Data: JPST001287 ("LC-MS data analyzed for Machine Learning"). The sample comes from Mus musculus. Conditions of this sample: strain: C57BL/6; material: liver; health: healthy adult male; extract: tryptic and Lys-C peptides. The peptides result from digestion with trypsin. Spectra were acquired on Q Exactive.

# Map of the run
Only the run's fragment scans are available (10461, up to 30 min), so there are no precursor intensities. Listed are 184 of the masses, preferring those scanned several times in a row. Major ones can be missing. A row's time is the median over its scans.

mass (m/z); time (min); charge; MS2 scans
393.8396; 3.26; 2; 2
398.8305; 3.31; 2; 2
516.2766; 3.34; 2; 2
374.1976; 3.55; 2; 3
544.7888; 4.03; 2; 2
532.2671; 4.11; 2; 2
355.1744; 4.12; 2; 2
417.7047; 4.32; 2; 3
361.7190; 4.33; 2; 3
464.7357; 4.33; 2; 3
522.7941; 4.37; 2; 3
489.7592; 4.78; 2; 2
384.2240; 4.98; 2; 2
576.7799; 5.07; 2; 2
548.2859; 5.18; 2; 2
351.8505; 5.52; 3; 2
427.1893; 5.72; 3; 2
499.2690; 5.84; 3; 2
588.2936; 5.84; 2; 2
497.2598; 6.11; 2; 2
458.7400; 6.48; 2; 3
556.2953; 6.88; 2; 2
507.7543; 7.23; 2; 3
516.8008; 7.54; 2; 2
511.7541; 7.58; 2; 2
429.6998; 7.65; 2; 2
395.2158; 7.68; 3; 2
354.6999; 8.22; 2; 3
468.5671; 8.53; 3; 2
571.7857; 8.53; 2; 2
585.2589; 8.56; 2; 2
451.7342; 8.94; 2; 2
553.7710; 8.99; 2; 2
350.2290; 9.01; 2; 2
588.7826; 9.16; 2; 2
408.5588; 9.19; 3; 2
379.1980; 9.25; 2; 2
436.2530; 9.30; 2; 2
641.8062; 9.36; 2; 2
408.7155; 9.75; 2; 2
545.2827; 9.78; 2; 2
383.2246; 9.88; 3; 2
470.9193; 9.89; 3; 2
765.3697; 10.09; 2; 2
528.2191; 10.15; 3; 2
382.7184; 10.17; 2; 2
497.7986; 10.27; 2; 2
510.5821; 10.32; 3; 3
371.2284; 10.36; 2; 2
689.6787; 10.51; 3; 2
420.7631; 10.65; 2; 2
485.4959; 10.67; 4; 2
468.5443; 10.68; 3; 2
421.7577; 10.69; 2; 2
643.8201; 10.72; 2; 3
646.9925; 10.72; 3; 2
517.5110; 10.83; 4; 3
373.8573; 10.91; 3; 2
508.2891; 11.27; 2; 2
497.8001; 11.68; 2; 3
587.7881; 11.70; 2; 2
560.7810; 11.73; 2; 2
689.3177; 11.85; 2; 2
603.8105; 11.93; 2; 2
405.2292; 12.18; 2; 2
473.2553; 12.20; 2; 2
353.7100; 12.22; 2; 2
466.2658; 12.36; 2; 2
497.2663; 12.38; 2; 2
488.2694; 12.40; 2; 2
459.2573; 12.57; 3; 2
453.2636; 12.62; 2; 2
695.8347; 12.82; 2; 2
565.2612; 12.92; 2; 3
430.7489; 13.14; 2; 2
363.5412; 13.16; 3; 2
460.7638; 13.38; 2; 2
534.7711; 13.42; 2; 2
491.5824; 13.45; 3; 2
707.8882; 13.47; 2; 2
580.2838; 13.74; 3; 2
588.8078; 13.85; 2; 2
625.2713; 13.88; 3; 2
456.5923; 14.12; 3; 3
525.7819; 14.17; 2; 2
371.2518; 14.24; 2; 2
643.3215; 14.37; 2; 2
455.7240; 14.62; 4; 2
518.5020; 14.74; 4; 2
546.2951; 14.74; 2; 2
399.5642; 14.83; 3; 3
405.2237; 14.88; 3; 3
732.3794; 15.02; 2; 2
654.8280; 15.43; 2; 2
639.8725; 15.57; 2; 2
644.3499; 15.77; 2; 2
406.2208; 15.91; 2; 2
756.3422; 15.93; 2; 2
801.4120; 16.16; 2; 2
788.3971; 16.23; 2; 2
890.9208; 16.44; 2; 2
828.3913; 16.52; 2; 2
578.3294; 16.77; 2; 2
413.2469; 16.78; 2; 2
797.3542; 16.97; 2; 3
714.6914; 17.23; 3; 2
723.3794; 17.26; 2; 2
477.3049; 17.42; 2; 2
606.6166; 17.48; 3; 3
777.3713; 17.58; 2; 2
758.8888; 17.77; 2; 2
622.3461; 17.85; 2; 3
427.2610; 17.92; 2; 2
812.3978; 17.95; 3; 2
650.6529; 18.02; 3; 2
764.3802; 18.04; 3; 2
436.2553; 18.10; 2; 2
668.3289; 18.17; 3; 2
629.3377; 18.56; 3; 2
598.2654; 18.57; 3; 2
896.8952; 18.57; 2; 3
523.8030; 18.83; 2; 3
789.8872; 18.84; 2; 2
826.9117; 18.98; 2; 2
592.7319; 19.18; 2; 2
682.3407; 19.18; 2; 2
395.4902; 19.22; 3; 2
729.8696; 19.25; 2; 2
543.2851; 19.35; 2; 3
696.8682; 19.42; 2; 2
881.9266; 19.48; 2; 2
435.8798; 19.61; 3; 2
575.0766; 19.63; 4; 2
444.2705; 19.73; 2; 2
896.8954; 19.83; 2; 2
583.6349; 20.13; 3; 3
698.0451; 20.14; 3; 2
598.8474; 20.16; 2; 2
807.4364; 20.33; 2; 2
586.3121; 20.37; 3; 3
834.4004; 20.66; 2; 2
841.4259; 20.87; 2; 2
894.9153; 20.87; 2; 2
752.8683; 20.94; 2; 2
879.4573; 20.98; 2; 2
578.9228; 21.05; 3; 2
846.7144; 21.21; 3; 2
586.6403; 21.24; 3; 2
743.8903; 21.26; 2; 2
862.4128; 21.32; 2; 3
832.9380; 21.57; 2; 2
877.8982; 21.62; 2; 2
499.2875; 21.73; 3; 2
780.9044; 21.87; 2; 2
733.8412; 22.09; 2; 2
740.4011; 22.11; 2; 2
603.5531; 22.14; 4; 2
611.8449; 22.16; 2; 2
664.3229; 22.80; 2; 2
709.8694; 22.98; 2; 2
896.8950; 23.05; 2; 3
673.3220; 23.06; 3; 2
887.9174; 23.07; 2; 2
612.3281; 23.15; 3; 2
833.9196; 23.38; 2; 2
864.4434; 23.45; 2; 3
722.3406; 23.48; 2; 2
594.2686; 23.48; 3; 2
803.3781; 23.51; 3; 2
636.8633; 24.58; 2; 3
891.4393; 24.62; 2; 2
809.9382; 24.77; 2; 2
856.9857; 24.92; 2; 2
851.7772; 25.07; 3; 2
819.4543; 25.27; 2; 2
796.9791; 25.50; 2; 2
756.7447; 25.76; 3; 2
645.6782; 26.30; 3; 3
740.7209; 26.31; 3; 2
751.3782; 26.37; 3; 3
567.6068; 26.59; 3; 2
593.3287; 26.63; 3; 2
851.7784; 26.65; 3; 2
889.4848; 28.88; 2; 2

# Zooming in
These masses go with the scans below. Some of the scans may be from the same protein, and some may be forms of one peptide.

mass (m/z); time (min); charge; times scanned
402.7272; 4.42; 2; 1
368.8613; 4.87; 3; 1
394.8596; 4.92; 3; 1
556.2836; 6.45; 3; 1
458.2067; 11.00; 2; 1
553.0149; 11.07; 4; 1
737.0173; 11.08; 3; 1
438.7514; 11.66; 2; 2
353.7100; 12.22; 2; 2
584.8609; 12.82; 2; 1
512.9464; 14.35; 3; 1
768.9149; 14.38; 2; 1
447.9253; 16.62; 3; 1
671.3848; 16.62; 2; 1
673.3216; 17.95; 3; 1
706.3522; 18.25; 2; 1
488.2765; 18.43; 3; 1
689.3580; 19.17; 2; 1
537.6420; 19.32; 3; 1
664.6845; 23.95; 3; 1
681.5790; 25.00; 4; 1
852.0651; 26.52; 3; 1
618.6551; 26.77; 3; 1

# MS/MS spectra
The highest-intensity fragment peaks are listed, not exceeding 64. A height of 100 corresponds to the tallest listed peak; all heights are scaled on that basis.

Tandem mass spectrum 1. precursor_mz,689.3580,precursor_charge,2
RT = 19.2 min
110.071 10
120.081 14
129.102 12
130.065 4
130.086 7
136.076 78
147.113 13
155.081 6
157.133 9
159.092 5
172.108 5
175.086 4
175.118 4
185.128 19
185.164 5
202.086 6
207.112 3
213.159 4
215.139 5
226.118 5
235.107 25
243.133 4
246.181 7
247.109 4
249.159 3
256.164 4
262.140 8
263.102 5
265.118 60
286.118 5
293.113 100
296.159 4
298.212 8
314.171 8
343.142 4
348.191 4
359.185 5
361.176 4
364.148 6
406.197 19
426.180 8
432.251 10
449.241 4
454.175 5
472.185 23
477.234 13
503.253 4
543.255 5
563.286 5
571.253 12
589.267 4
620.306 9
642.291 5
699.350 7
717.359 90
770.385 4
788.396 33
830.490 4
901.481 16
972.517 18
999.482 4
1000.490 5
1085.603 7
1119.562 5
Proposed peptide: YEIALAPGMGEVK (confidence 0.99)
From: Sterol 26-hydroxylase, mitochondrial (Cyp27a1, Q9DBG1)
Interpreted peaks:
* 129.10 = y1-H2O+
* 130.09 = y1-NH3+
* 136.08 = Imm-Y
* 147.11 = y1+
* 155.08 = internal-PG
* 157.13 = internal-IA-CO
* 185.13 = internal-IA
* 215.14 = internal-EI-CO
* 226.12 = internal-APG
* 243.13 = internal-EI
* 246.18 = y2+
* 256.16 = internal-ALA
* 265.12 = a2+
* 293.11 = b2+
* 296.16 = internal-EIA-H2O
* 298.21 = internal-IAL
* 314.17 = internal-EIA
* 343.14 = internal-PGMG
* 359.19 = y7++
* 406.20 = b3+
* 449.24 = a4+
* 472.19 = internal-PGMGE
* 477.23 = b4+
* 563.29 = y5+
* 571.25 = internal-PGMGEV
* 620.31 = y6+
* 699.35 = y7-H2O+
* 717.36 = y7+
* 770.39 = y8-H2O+
* 788.40 = y8+
* 901.48 = y9+
* 972.52 = y10+
* 1085.60 = y11+

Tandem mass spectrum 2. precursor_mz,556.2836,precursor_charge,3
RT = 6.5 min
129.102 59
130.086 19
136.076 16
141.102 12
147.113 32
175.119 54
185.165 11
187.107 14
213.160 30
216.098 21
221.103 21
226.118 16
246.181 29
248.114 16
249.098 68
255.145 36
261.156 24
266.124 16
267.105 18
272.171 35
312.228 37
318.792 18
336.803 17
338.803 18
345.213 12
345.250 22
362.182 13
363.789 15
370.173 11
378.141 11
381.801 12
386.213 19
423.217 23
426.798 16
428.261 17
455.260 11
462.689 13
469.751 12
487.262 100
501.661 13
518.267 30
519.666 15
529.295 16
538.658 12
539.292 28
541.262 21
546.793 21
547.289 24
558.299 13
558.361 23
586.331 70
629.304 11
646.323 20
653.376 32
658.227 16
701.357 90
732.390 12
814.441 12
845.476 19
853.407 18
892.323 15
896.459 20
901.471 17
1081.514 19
Proposed peptide: IKEHEESLDVTNPR (confidence 0.98)
From: Cytochrome P450 2C40 (Cyp2c40, P56657)
Interpreted peaks:
* 175.12 = y1+
* 255.15 = y2-NH3+
* 272.17 = y2+
* 386.21 = y3+
* 487.26 = y4+
* 541.26 = b9++
* 586.33 = y5+
* 701.36 = y6+
* 814.44 = y7+
* 853.41 = b7+
* 901.47 = y8+
* 1081.51 = b9+

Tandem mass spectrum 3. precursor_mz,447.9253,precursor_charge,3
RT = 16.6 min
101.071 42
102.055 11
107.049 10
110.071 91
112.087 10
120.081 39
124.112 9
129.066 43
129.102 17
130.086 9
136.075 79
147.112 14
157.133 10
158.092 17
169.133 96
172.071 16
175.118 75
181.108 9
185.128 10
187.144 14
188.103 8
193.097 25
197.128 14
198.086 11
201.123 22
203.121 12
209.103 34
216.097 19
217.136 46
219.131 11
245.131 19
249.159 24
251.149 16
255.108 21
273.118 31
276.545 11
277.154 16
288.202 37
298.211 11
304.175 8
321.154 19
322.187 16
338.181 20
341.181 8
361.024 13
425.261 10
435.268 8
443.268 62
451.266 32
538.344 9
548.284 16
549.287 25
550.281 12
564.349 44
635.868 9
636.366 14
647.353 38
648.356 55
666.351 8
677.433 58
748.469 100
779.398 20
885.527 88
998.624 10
Proposed peptide: AGNTIHAILLYR (confidence 0.99)
From: Carnitine O-palmitoyltransferase 1, liver isoform (Cpt1a, P97742)
Interpreted peaks:
* 101.07 = a2+
* 110.07 = Imm-H
* 112.09 = Imm-R-NH3
* 129.07 = b2+
* 136.08 = Imm-Y
* 157.13 = internal-AI-CO
* 158.09 = y1-NH3+
* 172.07 = internal-GN
* 175.12 = y1+
* 181.11 = internal-HA-CO
* 185.13 = internal-AI
* 188.10 = internal-NT-CO
* 198.09 = internal-NT-H2O
* 209.10 = internal-HA
* 216.10 = internal-NT
* 249.16 = internal-LY-CO
* 251.15 = internal-IH
* 255.11 = internal-GNT-H2O
* 273.12 = internal-GNT
* 277.15 = internal-LY
* 298.21 = internal-AIL
* 321.15 = y2-NH3+
* 322.19 = internal-IHA
* 338.18 = y2+
* 435.27 = internal-IHAI
* 443.27 = y7++
* 451.27 = y3+
* 564.35 = y4+
* 635.87 = y11++
* 636.37 = y11++ iso1
* 677.43 = y5+
* 748.47 = y6+
* 885.53 = y7+

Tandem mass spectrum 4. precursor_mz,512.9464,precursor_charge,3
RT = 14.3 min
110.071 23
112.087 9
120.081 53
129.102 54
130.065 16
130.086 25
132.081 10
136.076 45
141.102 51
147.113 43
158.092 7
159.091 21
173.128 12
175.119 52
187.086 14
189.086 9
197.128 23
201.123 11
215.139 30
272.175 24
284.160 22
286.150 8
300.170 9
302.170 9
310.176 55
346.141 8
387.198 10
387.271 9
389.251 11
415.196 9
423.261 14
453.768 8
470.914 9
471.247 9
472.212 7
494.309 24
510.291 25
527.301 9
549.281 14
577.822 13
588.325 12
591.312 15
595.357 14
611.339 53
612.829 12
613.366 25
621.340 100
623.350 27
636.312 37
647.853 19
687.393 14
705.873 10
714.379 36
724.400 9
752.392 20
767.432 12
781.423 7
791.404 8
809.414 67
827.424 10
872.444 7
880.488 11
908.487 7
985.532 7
Proposed peptide: ELIREEGVTSLYK (confidence 0.99)
From: Mitochondrial carnitine/acylcarnitine carrier protein (Slc25a20, Q9Z2Z6)
Interpreted peaks:
* 112.09 = Imm-R-NH3
* 129.10 = y1-H2O+
* 130.09 = y1-NH3+
* 136.08 = Imm-Y
* 147.11 = y1+
* 215.14 = a2+
* 284.16 = internal-TSL-H2O
* 302.17 = internal-TSL
* 310.18 = y2+
* 415.20 = internal-REE
* 423.26 = y3+
* 472.21 = internal-REEG
* 494.31 = b4-H2O+
* 510.29 = y4+
* 549.28 = b10-NH3++
* 591.31 = y10++
* 611.34 = y5+
* 623.35 = b5-H2O+
* 647.85 = y11++
* 752.39 = b6-H2O+
* 767.43 = y7+
* 809.41 = b7-H2O+
* 827.42 = b7+
* 908.49 = b8-H2O+

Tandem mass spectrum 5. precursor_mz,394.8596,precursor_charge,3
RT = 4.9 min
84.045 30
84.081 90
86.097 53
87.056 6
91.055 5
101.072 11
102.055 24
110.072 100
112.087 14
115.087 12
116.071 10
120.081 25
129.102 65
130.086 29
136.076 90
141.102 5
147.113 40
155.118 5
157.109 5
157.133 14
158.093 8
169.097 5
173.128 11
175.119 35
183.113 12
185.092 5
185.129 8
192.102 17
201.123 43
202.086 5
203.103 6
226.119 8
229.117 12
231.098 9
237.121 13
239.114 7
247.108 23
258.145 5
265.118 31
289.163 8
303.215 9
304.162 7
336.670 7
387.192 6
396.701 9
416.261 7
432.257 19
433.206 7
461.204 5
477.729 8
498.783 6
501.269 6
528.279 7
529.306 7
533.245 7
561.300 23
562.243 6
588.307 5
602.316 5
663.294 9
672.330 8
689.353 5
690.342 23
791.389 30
Proposed peptide: VEYTEEERK (confidence 0.99)
From: Phenylalanine-4-hydroxylase (Pah, P16331)
Interpreted peaks:
* 84.05 = Imm-E-H2O
* 84.08 = Imm-K-NH3
* 102.06 = Imm-E
* 112.09 = Imm-R-NH3
* 129.10 = y1-H2O+
* 130.09 = y1-NH3+
* 136.08 = Imm-Y
* 147.11 = y1+
* 201.12 = a2+
* 229.12 = b2+
* 303.22 = y2+
* 336.67 = y5-H2O++
* 387.19 = y6-H2O++
* 432.26 = y3+
* 477.73 = y7++
* 533.25 = y8-H2O++
* 561.30 = y4+
* 672.33 = y5-H2O+
* 690.34 = y5+
* 791.39 = y6+

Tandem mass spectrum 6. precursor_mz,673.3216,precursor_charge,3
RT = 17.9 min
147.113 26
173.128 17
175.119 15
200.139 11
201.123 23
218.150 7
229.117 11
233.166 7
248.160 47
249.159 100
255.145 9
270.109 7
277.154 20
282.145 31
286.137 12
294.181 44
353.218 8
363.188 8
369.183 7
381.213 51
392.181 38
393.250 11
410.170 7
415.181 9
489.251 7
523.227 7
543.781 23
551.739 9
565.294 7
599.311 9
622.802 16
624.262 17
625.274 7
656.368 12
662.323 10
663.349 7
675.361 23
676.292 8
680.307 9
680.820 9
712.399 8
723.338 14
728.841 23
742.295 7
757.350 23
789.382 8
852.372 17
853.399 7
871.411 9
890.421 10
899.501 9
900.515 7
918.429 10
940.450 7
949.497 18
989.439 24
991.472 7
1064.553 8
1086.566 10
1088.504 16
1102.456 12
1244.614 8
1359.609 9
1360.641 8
Proposed peptide: YIDLGPN[Deamidated]GVVHEVTC[Carbamidomethyl]DTK (confidence 0.99)
From: Cytochrome P450 2C40 (Cyp2c40, P56657)
Interpreted peaks:
* 147.11 = y1+
* 173.13 = internal-VT-CO
* 201.12 = internal-VT
* 229.12 = internal-ID
* 248.16 = y2+
* 249.16 = a2+
* 270.11 = internal-GPN[Deamidated]
* 277.15 = b2+
* 363.19 = y3+
* 392.18 = b3+
* 523.23 = y4+
* 622.80 = y11++
* 624.26 = y5+
* 680.31 = y12++
* 723.34 = y6+
* 728.84 = y13++
* 757.35 = y14++
* 852.37 = y7+
* 871.41 = y16++
* 989.44 = y8+
* 1088.50 = y9+
* 1244.61 = y11+
* 1359.61 = y12+

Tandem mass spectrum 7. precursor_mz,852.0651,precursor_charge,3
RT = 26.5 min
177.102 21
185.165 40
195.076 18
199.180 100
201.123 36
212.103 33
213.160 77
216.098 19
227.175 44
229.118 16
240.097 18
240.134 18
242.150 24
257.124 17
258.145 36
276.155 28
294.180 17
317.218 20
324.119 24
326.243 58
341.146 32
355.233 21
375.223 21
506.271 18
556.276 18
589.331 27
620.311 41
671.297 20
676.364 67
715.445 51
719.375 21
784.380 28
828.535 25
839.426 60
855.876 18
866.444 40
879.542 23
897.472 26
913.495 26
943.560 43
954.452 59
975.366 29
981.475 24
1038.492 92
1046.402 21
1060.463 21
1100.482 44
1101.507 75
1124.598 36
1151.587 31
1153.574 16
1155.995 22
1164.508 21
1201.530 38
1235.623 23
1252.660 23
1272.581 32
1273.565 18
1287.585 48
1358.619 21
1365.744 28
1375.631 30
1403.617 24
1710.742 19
Proposed peptide: ILQSSSEVGYDAMLGDFVNMVEK plus a sodium ion in place of a proton (+21.982 Da), site not determined (confidence 0.90)
From: 60 kDa heat shock protein, mitochondrial (Hspd1, P63038)
Interpreted peaks:
* 199.18 = a2+
* 227.18 = b2+
* 258.15 = y2-H2O+
* 276.16 = y2+
* 355.23 = b3+
* 375.22 = y3+
* 506.27 = y4+
* 620.31 = y5+
* 719.38 = y6+
* 855.88 = y15++
* 866.44 = y7+
* 981.48 = y8+
* 1038.49 = y9+
* 1100.48 = y20++
* 1151.59 = y10+
* 1156.00 = y21-NH3++
* 1164.51 = y21++
* 1201.53 = b11+
* 1272.58 = b12+
* 1403.62 = b13+
* 1710.74 = y15+

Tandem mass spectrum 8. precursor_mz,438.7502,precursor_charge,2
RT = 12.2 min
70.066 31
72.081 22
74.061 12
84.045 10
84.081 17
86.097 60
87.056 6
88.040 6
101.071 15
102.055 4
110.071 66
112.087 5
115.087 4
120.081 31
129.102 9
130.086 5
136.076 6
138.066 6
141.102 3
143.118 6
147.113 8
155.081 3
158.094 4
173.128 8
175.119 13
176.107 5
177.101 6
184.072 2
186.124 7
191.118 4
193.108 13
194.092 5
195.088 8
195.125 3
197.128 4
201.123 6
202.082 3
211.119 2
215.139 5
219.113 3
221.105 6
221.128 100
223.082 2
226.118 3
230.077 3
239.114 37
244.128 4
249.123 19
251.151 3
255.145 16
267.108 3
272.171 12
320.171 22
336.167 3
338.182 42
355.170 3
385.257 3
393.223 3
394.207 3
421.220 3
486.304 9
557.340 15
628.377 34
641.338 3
Proposed peptide: TFAATIPR (confidence 0.99)
From: Phenylalanine-4-hydroxylase (Pah, P16331)
Interpreted peaks:
* 70.07 = Imm-P
* 74.06 = a1+
* 86.10 = Imm-L/I
* 112.09 = Imm-R-NH3
* 120.08 = Imm-F
* 158.09 = y1-NH3+
* 175.12 = y1+
* 191.12 = internal-FA-CO
* 197.13 = internal-TI-H2O
* 215.14 = internal-TI
* 219.11 = internal-FA
* 221.13 = a2+
* 226.12 = internal-AAT-H2O
* 244.13 = internal-AAT
* 249.12 = b2+
* 255.15 = y2-NH3+
* 272.17 = y2+
* 385.26 = y3+
* 486.30 = y4+
* 557.34 = y5+
* 628.38 = y6+

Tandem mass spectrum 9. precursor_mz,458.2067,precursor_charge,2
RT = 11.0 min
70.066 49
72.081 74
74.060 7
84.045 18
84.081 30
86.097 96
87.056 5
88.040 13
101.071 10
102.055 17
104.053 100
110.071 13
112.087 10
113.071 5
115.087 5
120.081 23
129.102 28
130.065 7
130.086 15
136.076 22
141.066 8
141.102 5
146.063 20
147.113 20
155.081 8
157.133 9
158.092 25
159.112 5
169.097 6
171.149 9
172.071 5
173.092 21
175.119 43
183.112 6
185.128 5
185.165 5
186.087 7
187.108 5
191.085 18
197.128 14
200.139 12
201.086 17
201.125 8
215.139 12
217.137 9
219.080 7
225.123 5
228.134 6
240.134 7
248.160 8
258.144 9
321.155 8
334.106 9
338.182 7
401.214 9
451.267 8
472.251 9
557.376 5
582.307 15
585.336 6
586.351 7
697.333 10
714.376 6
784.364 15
Proposed peptide: MSDMIYR (confidence 0.99)
From: Cytochrome P450 4V2 (Cyp4v2, Q9DBW0)
Interpreted peaks:
* 86.10 = Imm-L/I
* 88.04 = Imm-D
* 104.05 = Imm-M
* 112.09 = Imm-R-NH3
* 136.08 = Imm-Y
* 158.09 = y1-NH3+
* 175.12 = y1+
* 191.09 = a2+
* 219.08 = b2+
* 321.16 = y2-NH3+
* 334.11 = b3+
* 338.18 = y2+
* 451.27 = y3+
* 582.31 = y4+
* 697.33 = y5+
* 784.36 = y6+

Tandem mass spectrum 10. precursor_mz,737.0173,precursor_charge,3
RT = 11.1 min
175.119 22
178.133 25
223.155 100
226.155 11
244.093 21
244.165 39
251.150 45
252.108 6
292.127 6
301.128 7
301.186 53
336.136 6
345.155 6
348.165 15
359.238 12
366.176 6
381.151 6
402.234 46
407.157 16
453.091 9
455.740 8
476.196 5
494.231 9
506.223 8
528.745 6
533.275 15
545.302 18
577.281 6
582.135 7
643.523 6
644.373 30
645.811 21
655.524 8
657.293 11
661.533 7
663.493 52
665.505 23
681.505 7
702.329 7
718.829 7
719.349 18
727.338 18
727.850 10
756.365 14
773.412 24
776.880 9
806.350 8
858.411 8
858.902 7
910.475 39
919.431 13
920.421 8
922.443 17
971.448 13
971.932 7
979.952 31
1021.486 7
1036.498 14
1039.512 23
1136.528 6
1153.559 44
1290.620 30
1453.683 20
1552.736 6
Proposed peptide: HIDGAYVYHNEHEVGEAIR (confidence 0.99)
From: Aldo-keto reductase family 1 member D1 (Akr1d1, Q8VCX1)
Interpreted peaks:
* 175.12 = y1+
* 223.16 = a2+
* 244.09 = internal-NE
* 251.15 = b2+
* 252.11 = internal-HN
* 292.13 = internal-GAY
* 301.13 = internal-YH
* 348.17 = b3-H2O+
* 359.24 = y3+
* 366.18 = b3+
* 381.15 = internal-HNE
* 407.16 = internal-DGAY
* 455.74 = y8++
* 494.23 = b5+
* 528.75 = b9++
* 545.30 = y5+
* 577.28 = y10++
* 644.37 = y6+
* 645.81 = y11++
* 657.29 = b6+
* 718.83 = b12++
* 727.34 = y12++
* 756.37 = b7+
* 773.41 = y7+
* 776.88 = y13++
* 858.41 = y14++
* 910.48 = y8+
* 919.43 = b8+
* 922.44 = y16++
* 971.45 = y17-NH3++
* 979.95 = y17++
* 1021.49 = y9-H2O+
* 1036.50 = y18++
* 1039.51 = y9+
* 1136.53 = y10-NH3+
* 1153.56 = y10+
* 1290.62 = y11+
* 1453.68 = y12+
* 1552.74 = y13+

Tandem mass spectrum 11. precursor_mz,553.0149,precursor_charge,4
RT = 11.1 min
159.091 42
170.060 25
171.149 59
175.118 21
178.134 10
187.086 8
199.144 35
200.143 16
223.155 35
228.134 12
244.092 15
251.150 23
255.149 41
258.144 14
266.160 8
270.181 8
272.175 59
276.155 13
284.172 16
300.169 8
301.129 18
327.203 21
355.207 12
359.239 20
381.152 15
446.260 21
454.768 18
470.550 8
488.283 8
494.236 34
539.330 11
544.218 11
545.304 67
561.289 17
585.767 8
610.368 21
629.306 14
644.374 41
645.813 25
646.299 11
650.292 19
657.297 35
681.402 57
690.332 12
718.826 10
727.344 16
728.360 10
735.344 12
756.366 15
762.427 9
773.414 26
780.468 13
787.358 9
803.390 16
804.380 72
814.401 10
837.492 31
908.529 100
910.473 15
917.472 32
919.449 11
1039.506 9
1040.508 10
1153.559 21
The same neutral mass as scan 10, at another charge and at about the same time. The peaks in common include that scan's y5+, y6+, y7+, y8+, y9+, y10+, y11++ and y12++.
Proposed peptide: HIDGAYVYHNEHEVGEAIR (confidence 0.99)
From: Aldo-keto reductase family 1 member D1 (Akr1d1, Q8VCX1)
Interpreted peaks:
* 175.12 = y1+
* 223.16 = a2+
* 244.09 = internal-DGA
* 251.15 = b2+
* 359.24 = y3+
* 381.15 = internal-HNE
* 488.28 = y4+
* 494.24 = b5+
* 544.22 = internal-YHNE
* 545.30 = y5+
* 585.77 = b10++
* 629.31 = a6+
* 644.37 = y6+
* 645.81 = y11++
* 650.29 = b11++
* 657.30 = b6+
* 718.83 = b12++
* 727.34 = y12++
* 756.37 = b7+
* 773.41 = y7+
* 910.47 = y8+
* 1039.51 = y9+
* 1040.51 = y9+ iso1
* 1153.56 = y10+
Another precursor seems to contribute: VVAGVAAALAHK [z=2] - b2+ 199.14, b3+ 270.18, y2+ 284.17, b4+ 327.20, y3+ 355.21, y5+ 539.33, y6+ 610.37, y7+ 681.40, y8+ 780.47, y9+ 837.49, y10+ 908.53

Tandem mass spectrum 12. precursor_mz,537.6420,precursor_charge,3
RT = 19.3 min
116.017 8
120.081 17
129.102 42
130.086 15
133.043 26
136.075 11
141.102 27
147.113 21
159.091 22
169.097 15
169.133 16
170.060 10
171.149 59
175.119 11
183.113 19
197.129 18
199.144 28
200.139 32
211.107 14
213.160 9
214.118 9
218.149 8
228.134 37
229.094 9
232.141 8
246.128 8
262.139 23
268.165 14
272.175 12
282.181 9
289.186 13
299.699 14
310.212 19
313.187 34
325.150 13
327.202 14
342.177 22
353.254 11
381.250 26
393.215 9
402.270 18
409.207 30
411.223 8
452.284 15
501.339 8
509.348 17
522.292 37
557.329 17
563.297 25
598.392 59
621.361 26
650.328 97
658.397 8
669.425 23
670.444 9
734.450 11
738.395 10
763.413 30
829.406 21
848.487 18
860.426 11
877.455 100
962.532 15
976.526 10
Proposed peptide: KPIGLC[Carbamidomethyl]C[Carbamidomethyl]IAPVLAAK (confidence 0.99)
From: Glutamine amidotransferase-like class 1 domain-containing protein 3, mitochondrial (Gatd3, Q9D172)
Interpreted peaks:
* 129.10 = y1-H2O+
* 130.09 = y1-NH3+
* 133.04 = Imm-C(cam)
* 147.11 = y1+
* 200.14 = y2-H2O+
* 218.15 = y2+
* 289.19 = y3+
* 299.70 = y6++
* 402.27 = y4+
* 501.34 = y5+
* 509.35 = b5+
* 598.39 = y6+
* 669.43 = y7+
* 829.41 = b7+

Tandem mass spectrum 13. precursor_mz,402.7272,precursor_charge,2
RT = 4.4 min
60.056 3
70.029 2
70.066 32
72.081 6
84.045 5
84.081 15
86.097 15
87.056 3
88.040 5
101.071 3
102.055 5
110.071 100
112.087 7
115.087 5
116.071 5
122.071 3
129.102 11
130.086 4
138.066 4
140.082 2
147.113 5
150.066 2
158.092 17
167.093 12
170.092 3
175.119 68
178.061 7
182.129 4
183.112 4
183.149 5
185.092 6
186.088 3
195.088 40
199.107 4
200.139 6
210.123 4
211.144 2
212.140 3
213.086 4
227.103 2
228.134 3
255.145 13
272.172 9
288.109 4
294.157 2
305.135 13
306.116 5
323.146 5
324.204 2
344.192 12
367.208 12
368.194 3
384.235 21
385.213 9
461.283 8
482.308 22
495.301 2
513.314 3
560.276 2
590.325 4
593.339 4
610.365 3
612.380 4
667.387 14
Proposed peptide: HGQPIPR (confidence 0.98)
From: Phenylalanine-4-hydroxylase (Pah, P16331)
Interpreted peaks:
* 70.07 = Imm-P
* 84.05 = Imm-Q-NH3
* 86.10 = Imm-L/I
* 101.07 = Imm-Q
* 110.07 = Imm-H
* 112.09 = Imm-R-NH3
* 158.09 = y1-NH3+
* 167.09 = a2+
* 175.12 = y1+
* 183.15 = internal-PI-CO
* 186.09 = internal-GQ
* 195.09 = b2+
* 211.14 = internal-PI
* 255.15 = y2-NH3+
* 272.17 = y2+
* 305.14 = b3-H2O+
* 306.12 = b3-NH3+
* 323.15 = b3+
* 482.31 = y4+
* 593.34 = y5-NH3+
* 610.37 = y5+
* 667.39 = y6+

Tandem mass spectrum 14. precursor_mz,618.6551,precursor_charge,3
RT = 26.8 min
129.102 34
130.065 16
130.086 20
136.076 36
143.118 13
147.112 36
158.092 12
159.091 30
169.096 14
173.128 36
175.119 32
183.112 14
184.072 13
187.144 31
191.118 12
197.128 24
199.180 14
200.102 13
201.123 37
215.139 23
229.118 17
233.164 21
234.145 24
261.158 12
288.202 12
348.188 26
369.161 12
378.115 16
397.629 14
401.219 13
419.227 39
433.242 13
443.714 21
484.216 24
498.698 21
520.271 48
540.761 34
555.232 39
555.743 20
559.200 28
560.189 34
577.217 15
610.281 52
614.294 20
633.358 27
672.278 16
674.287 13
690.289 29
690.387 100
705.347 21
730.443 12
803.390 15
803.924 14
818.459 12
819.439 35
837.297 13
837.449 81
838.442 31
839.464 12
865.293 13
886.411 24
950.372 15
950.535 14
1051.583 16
Proposed peptide: QAMMDIITLFGLTANSK (confidence 0.99)
From: Carnitine O-palmitoyltransferase 1, liver isoform (Cpt1a, P97742)
Interpreted peaks:
* 129.10 = y1-H2O+
* 130.09 = y1-NH3+
* 147.11 = y1+
* 187.14 = internal-IT-CO
* 197.13 = internal-IT-H2O
* 200.10 = b2+
* 201.12 = internal-DI-CO
* 215.14 = internal-IT
* 229.12 = internal-DI
* 233.16 = internal-LF-CO
* 234.15 = y2+
* 261.16 = internal-LF
* 348.19 = y3+
* 378.12 = internal-MMD
* 401.22 = y4-H2O+
* 419.23 = y4+
* 520.27 = y5+
* 559.20 = b5-H2O+
* 560.19 = b5-NH3+
* 577.22 = b5+
* 633.36 = y6+
* 672.28 = b6-H2O+
* 690.29 = b6+
* 690.39 = y7+
* 803.39 = b7+
* 819.44 = y8-H2O+
* 837.45 = y8+
* 886.41 = b8-H2O+
* 950.54 = y9+
* 1051.58 = y10+

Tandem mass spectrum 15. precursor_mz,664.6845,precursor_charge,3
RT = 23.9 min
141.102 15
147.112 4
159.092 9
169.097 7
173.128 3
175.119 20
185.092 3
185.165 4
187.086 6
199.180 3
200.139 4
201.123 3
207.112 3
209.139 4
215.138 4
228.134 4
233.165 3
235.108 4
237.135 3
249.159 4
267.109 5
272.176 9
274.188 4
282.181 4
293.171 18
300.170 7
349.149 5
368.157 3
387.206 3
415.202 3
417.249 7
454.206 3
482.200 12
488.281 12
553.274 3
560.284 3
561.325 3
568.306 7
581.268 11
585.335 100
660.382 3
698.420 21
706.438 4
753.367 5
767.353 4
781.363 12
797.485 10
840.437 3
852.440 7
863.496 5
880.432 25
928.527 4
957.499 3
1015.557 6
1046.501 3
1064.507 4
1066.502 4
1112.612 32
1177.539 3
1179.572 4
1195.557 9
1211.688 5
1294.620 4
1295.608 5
Proposed peptide: LWNTEHVPSMVLPALER (confidence 0.99)
From: Aldo-keto reductase family 1 member D1 (Akr1d1, Q8VCX1)
Interpreted peaks:
* 141.10 = internal-PA-CO
* 159.09 = Imm-W
* 169.10 = internal-PA
* 175.12 = y1+
* 185.09 = internal-PS
* 209.14 = internal-HV-CO
* 237.14 = internal-HV
* 267.11 = internal-EH
* 272.18 = a2+
* 282.18 = internal-LPA
* 293.17 = y5++
* 300.17 = b2+
* 368.16 = internal-TEH
* 415.20 = internal-VPSM
* 417.25 = y3+
* 482.20 = internal-NTEH
* 488.28 = y4+
* 568.31 = y5-NH3+
* 585.34 = y5+
* 698.42 = y6+
* 753.37 = a6+
* 781.36 = b6+
* 797.49 = y7+
* 852.44 = a7+
* 880.43 = b7+
* 928.53 = y8+
* 1015.56 = y9+
* 1046.50 = b9-H2O+
* 1064.51 = b9+
* 1112.61 = y10+
* 1177.54 = b10-H2O+
* 1195.56 = b10+
* 1211.69 = y11+
* 1294.62 = b11+

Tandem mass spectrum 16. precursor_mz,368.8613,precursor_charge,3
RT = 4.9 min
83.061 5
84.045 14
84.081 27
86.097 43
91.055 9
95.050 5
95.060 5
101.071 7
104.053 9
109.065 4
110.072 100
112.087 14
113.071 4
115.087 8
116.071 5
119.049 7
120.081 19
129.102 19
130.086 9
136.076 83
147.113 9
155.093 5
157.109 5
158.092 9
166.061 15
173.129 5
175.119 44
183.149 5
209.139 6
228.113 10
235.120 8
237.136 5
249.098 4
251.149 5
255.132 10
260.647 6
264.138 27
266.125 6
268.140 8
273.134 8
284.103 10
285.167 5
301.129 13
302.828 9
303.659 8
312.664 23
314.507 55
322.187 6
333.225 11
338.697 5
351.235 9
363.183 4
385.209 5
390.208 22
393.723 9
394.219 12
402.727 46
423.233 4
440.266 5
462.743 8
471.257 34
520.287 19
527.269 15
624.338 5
Proposed peptide: YHQRPTFR (confidence 0.99)
From: Filamin-B (Flnb, Q80X90)
Interpreted peaks:
* 84.05 = Imm-Q-NH3
* 101.07 = Imm-Q
* 110.07 = Imm-H
* 112.09 = Imm-R-NH3
* 120.08 = Imm-F
* 136.08 = Imm-Y
* 157.11 = y1-H2O+
* 158.09 = y1-NH3+
* 175.12 = y1+
* 260.65 = y4++
* 266.13 = internal-HQ
* 273.13 = a2+
* 285.17 = internal-QR
* 301.13 = b2+
* 314.51 = y7+++
* 322.19 = y2+
* 338.70 = y5++
* 363.18 = prec-NH3+++
* 393.72 = y6-H2O++
* 402.73 = y6++
* 423.23 = y3+
* 462.74 = y7-NH3++
* 471.26 = y7++
* 520.29 = y4+

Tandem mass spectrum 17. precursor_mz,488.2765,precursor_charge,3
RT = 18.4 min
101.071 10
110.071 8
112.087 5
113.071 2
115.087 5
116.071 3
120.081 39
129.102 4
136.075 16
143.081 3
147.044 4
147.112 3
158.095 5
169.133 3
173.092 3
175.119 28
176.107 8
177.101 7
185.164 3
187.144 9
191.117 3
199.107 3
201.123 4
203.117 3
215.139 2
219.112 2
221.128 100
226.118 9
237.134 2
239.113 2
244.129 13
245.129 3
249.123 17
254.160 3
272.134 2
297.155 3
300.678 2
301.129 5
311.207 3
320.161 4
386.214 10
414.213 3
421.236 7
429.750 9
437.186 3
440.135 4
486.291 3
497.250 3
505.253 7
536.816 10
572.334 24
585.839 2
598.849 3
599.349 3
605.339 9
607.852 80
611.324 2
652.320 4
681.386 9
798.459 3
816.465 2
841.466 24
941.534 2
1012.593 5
Proposed peptide: TFAATIPRPFSVR (confidence 0.99)
From: Phenylalanine-4-hydroxylase (Pah, P16331)
Interpreted peaks:
* 112.09 = Imm-R-NH3
* 115.09 = internal-AA-CO
* 120.08 = Imm-F
* 143.08 = internal-AA
* 173.09 = internal-AT
* 175.12 = y1+
* 187.14 = internal-TI-CO
* 191.12 = internal-FA-CO
* 215.14 = internal-TI
* 219.11 = internal-FA
* 221.13 = a2+
* 226.12 = internal-AAT-H2O
* 244.13 = internal-AAT
* 245.13 = internal-PF
* 249.12 = b2+
* 254.16 = internal-PR
* 320.16 = b3+
* 486.29 = y8++
* 536.82 = y9++
* 572.33 = y10++
* 598.85 = y11-H2O++
* 599.35 = y11-H2O++ iso1
* 607.85 = y11++
* 681.39 = y12++

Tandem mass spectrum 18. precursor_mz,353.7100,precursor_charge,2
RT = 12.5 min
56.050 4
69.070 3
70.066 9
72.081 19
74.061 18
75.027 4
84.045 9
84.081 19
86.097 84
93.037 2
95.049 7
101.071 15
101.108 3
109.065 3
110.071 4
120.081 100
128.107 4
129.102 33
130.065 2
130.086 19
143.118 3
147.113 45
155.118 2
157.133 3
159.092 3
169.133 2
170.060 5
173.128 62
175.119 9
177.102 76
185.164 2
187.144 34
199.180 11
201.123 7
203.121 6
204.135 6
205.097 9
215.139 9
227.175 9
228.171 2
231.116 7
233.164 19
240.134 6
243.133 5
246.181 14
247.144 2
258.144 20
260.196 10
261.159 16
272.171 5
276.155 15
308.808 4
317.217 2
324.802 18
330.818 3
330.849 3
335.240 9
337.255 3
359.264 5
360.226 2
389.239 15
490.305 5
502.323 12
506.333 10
Proposed peptide: TVGKSSK (confidence 0.60)
From: Small nuclear ribonucleoprotein-associated protein B (Snrpb, P27048) (or a close relative), if the peptide is right
Interpreted peaks:
* 72.08 = Imm-V
* 74.06 = a1+
* 84.08 = Imm-K-NH3
* 101.11 = Imm-K
* 129.10 = y1-H2O+
* 130.09 = y1-NH3+
* 147.11 = y1+
* 173.13 = a2+
* 201.12 = b2+
* 240.13 = b3-H2O+
* 258.14 = b3+

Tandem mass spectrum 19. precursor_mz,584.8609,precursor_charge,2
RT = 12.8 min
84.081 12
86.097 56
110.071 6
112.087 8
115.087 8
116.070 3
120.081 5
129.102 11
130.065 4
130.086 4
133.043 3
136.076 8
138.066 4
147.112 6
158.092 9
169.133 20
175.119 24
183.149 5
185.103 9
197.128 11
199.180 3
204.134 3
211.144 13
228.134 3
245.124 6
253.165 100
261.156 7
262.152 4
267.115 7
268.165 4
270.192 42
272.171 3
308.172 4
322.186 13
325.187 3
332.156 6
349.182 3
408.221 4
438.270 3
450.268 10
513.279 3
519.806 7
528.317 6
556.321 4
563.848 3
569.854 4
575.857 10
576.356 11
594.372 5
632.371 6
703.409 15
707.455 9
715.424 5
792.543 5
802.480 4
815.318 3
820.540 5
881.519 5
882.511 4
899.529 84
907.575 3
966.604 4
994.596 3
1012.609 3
Proposed peptide: LRPVAGLLSSR (confidence 0.99)
From: Phenylalanine-4-hydroxylase (Pah, P16331)
Interpreted peaks:
* 86.10 = Imm-L/I
* 112.09 = Imm-R-NH3
* 158.09 = y1-NH3+
* 169.13 = internal-PV-CO
* 175.12 = y1+
* 197.13 = internal-PV
* 228.13 = internal-VAG
* 245.12 = y2-NH3+
* 253.17 = b2-NH3+
* 262.15 = y2+
* 268.17 = internal-PVA
* 270.19 = b2+
* 325.19 = internal-PVAG
* 332.16 = y3-NH3+
* 349.18 = y3+
* 438.27 = internal-PVAGL
* 450.27 = y9++
* 519.81 = y10-NH3++
* 528.32 = y10++
* 575.86 = prec-H2O++
* 576.36 = prec-H2O++ iso1
* 594.37 = b6+
* 632.37 = y6+
* 703.41 = y7+
* 707.46 = b7+
* 792.54 = a8+
* 802.48 = y8+
* 820.54 = b8+
* 881.52 = y9-H2O+
* 882.51 = y9-NH3+
* 899.53 = y9+
* 907.58 = b9+
* 966.60 = a10+
* 994.60 = b10+

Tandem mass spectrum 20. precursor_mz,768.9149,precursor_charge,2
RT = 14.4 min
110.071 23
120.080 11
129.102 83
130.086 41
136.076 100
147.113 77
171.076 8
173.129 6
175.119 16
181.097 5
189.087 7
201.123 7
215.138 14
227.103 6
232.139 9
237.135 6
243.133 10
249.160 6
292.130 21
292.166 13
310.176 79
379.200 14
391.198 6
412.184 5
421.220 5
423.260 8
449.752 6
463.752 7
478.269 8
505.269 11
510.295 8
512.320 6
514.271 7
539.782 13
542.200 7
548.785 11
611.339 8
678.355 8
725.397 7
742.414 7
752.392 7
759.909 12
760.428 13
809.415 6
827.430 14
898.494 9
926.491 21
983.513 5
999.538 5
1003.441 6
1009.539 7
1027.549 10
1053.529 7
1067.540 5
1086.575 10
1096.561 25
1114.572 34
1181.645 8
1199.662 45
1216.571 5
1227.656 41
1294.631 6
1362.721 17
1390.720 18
The same neutral mass as scan 4, at another charge and at about the same time. The peaks in common include that scan's b7+, y1+, y2+, y3+, y4+ and y5+.
Proposed peptide: ELIREEGVTSLYK (confidence 0.99)
From: Mitochondrial carnitine/acylcarnitine carrier protein (Slc25a20, Q9Z2Z6)
Interpreted peaks:
* 129.10 = y1-H2O+
* 130.09 = y1-NH3+
* 136.08 = Imm-Y
* 147.11 = y1+
* 171.08 = internal-TS-H2O
* 173.13 = internal-VT-CO
* 189.09 = internal-TS
* 201.12 = internal-VT
* 215.14 = a2+
* 243.13 = b2+
* 292.17 = y2-H2O+
* 310.18 = y2+
* 423.26 = y3+
* 463.75 = b8++
* 505.27 = b9-H2O++
* 510.30 = y4+
* 512.32 = b4+
* 514.27 = b9++
* 548.79 = b10-H2O++
* 611.34 = y5+
* 752.39 = b6-H2O+
* 759.91 = prec-H2O++
* 809.42 = b7-H2O+
* 827.43 = b7+
* 898.49 = a8+
* 926.49 = b8+
* 1009.54 = b9-H2O+
* 1027.55 = b9+
* 1086.58 = a10+
* 1096.56 = b10-H2O+
* 1114.57 = b10+
* 1199.66 = a11+
* 1227.66 = b11+
* 1362.72 = a12+
* 1390.72 = b12+

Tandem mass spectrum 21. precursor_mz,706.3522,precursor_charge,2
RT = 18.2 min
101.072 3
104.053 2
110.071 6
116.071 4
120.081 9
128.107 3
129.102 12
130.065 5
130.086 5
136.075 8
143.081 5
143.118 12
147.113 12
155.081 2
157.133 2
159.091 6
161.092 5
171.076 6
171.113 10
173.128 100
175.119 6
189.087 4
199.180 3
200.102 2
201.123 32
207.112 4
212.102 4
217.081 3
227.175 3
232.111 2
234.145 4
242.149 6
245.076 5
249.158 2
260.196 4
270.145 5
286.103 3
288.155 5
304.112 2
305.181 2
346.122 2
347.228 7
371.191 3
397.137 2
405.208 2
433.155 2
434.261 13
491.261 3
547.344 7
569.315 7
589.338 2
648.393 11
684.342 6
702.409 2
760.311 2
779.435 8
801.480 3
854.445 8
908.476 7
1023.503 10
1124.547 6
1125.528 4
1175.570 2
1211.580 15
Proposed peptide: SLSTDEMTLSSLK (confidence 0.99)
From: Dihydropyrimidine dehydrogenase [NADP(+)] (Dpyd, Q8CHR6)
Interpreted peaks:
* 104.05 = Imm-M
* 129.10 = y1-H2O+
* 130.09 = y1-NH3+
* 147.11 = y1+
* 161.09 = internal-ST-CO
* 171.08 = internal-ST-H2O
* 173.13 = a2+
* 189.09 = internal-ST
* 201.12 = b2+
* 217.08 = internal-TD
* 245.08 = internal-DE
* 260.20 = y2+
* 270.15 = b3-H2O+
* 286.10 = internal-STD-H2O
* 288.16 = b3+
* 304.11 = internal-STD
* 346.12 = internal-TDE
* 347.23 = y3+
* 371.19 = b4-H2O+
* 433.16 = internal-STDE
* 434.26 = y4+
* 547.34 = y5+
* 648.39 = y6+
* 779.44 = y7+
* 908.48 = y8+
* 1023.50 = y9+
* 1124.55 = y10+
* 1211.58 = y11+

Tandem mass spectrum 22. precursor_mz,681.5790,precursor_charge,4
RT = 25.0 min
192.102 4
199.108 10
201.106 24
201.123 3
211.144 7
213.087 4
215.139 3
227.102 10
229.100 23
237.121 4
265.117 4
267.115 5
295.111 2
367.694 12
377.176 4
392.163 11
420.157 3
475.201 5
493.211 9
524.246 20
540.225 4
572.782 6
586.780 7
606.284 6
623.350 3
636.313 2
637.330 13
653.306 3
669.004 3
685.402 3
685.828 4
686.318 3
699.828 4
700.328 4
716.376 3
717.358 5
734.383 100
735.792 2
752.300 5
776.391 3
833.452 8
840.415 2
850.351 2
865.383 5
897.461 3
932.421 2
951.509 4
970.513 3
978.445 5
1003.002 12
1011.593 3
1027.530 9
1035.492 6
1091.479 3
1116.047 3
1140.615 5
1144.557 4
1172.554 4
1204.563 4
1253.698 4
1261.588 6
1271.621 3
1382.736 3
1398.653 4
Proposed peptide: PMYTPEPDIC[Carbamidomethyl]HELLGHVPLFSDR (confidence 0.99)
From: Phenylalanine-4-hydroxylase (Pah, P16331)
Interpreted peaks:
* 199.11 = internal-TP
* 201.11 = a2+
* 211.14 = internal-PL
* 213.09 = internal-PD
* 227.10 = internal-PE
* 229.10 = b2+
* 237.12 = internal-YT-CO
* 265.12 = internal-YT
* 267.12 = internal-MY-CO
* 295.11 = internal-MY
* 367.69 = y6++
* 377.18 = y3+
* 392.16 = b3+
* 475.20 = b4-H2O+
* 493.21 = b4+
* 524.25 = y4+
* 540.23 = internal-IC[Carbamidomethyl]HE
* 637.33 = y5+
* 669.00 = y17+++
* 716.38 = y6-H2O+
* 717.36 = y6-NH3+
* 734.38 = y6+
* 752.30 = internal-PDIC[Carbamidomethyl]HE
* 833.45 = y7+
* 840.42 = y14++
* 970.51 = y8+
* 1003.00 = y17++
* 1027.53 = y9+
* 1116.05 = y19++
* 1140.62 = y10+
* 1253.70 = y11+
* 1382.74 = y12+

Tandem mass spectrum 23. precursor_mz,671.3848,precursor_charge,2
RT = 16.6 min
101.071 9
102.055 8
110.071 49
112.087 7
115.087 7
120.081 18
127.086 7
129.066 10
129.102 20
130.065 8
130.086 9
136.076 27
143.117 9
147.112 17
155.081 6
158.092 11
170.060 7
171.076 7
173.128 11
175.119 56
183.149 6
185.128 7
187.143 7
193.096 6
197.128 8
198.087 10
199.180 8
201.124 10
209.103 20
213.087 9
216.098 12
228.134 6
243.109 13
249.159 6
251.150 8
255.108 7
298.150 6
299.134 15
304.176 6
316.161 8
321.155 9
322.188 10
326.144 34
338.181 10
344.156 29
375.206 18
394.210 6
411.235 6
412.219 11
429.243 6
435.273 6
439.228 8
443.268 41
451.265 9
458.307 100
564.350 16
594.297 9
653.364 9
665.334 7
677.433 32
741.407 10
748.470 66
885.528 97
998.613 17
The same neutral mass as scan 3, at another charge and at about the same time. Recurring here: that scan's y1+, y2+, y3+, y4+, y5+, y6+, y7+ and y7++.
Proposed peptide: AGNTIHAILLYR (confidence 0.99)
From: Carnitine O-palmitoyltransferase 1, liver isoform (Cpt1a, P97742)
Interpreted peaks:
* 101.07 = a2+
* 110.07 = Imm-H
* 112.09 = Imm-R-NH3
* 129.07 = b2+
* 136.08 = Imm-Y
* 158.09 = y1-NH3+
* 175.12 = y1+
* 185.13 = internal-AI
* 198.09 = internal-NT-H2O
* 209.10 = internal-HA
* 216.10 = internal-NT
* 243.11 = b3+
* 251.15 = internal-IH
* 316.16 = a4+
* 321.16 = y2-NH3+
* 322.19 = internal-IHA
* 326.14 = b4-H2O+
* 338.18 = y2+
* 344.16 = b4+
* 435.27 = internal-IHAI
* 439.23 = b5-H2O+
* 443.27 = y7++
* 451.27 = y3+
* 564.35 = y4+
* 594.30 = b6+
* 665.33 = b7+
* 677.43 = y5+
* 748.47 = y6+
* 885.53 = y7+
* 998.61 = y8+

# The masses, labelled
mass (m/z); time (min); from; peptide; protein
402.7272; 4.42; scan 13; HGQPIPR; Pah
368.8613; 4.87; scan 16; YHQRPTFR; Flnb
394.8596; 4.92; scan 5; VEYTEEERK; Pah
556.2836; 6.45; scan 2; IKEHEESLDVTNPR; Cyp2c40
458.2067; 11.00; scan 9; MSDMIYR; Cyp4v2
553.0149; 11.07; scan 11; HIDGAYVYHNEHEVGEAIR; Akr1d1
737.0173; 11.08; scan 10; HIDGAYVYHNEHEVGEAIR; Akr1d1
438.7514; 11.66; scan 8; TFAATIPR; Pah
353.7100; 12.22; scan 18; TVGKSSK (uncertain); Snrpb (or a close relative), if the peptide is right
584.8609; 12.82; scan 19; LRPVAGLLSSR; Pah
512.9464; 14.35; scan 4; ELIREEGVTSLYK; Slc25a20
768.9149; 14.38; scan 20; ELIREEGVTSLYK; Slc25a20
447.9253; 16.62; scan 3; AGNTIHAILLYR; Cpt1a
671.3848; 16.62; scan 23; AGNTIHAILLYR; Cpt1a
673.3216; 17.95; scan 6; YIDLGPN[Deamidated]GVVHEVTC[Carbamidomethyl]DTK; Cyp2c40
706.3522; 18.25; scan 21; SLSTDEMTLSSLK; Dpyd
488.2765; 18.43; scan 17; TFAATIPRPFSVR; Pah
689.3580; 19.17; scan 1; YEIALAPGMGEVK; Cyp27a1
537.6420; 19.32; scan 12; KPIGLC[Carbamidomethyl]C[Carbamidomethyl]IAPVLAAK; Gatd3
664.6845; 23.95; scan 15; LWNTEHVPSMVLPALER; Akr1d1
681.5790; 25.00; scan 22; PMYTPEPDIC[Carbamidomethyl]HELLGHVPLFSDR; Pah
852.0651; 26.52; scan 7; ILQSSSEVGYDAMLGDFVNMVEK plus a sodium ion in place of a proton (+21.982 Da), site not determined; Hspd1
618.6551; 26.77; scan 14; QAMMDIITLFGLTANSK; Cpt1a

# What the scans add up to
- Scans 2 and 6: 2 peptides of Cytochrome P450 2C40 (Cyp2c40, P56657). These scans cover residues 248-261 and 358-375 of its 491 residues.
- Scans 3, 14 and 23: 2 peptides of Carnitine O-palmitoyltransferase 1, liver isoform (Cpt1a, P97742). These scans cover residues 272-283 and 756-772 of its 773 residues.
- Scans 5, 8, 13, 17, 19 and 22: 6 peptides of Phenylalanine-4-hydroxylase (Pah, P16331). These scans cover residues 170-185, 242-252, 275-297 and 401-413 of its 453 residues.
- Scans 10, 11 and 15: 2 peptides of Aldo-keto reductase family 1 member D1 (Akr1d1, Q8VCX1). These scans cover residues 50-68 and 87-103 of its 325 residues.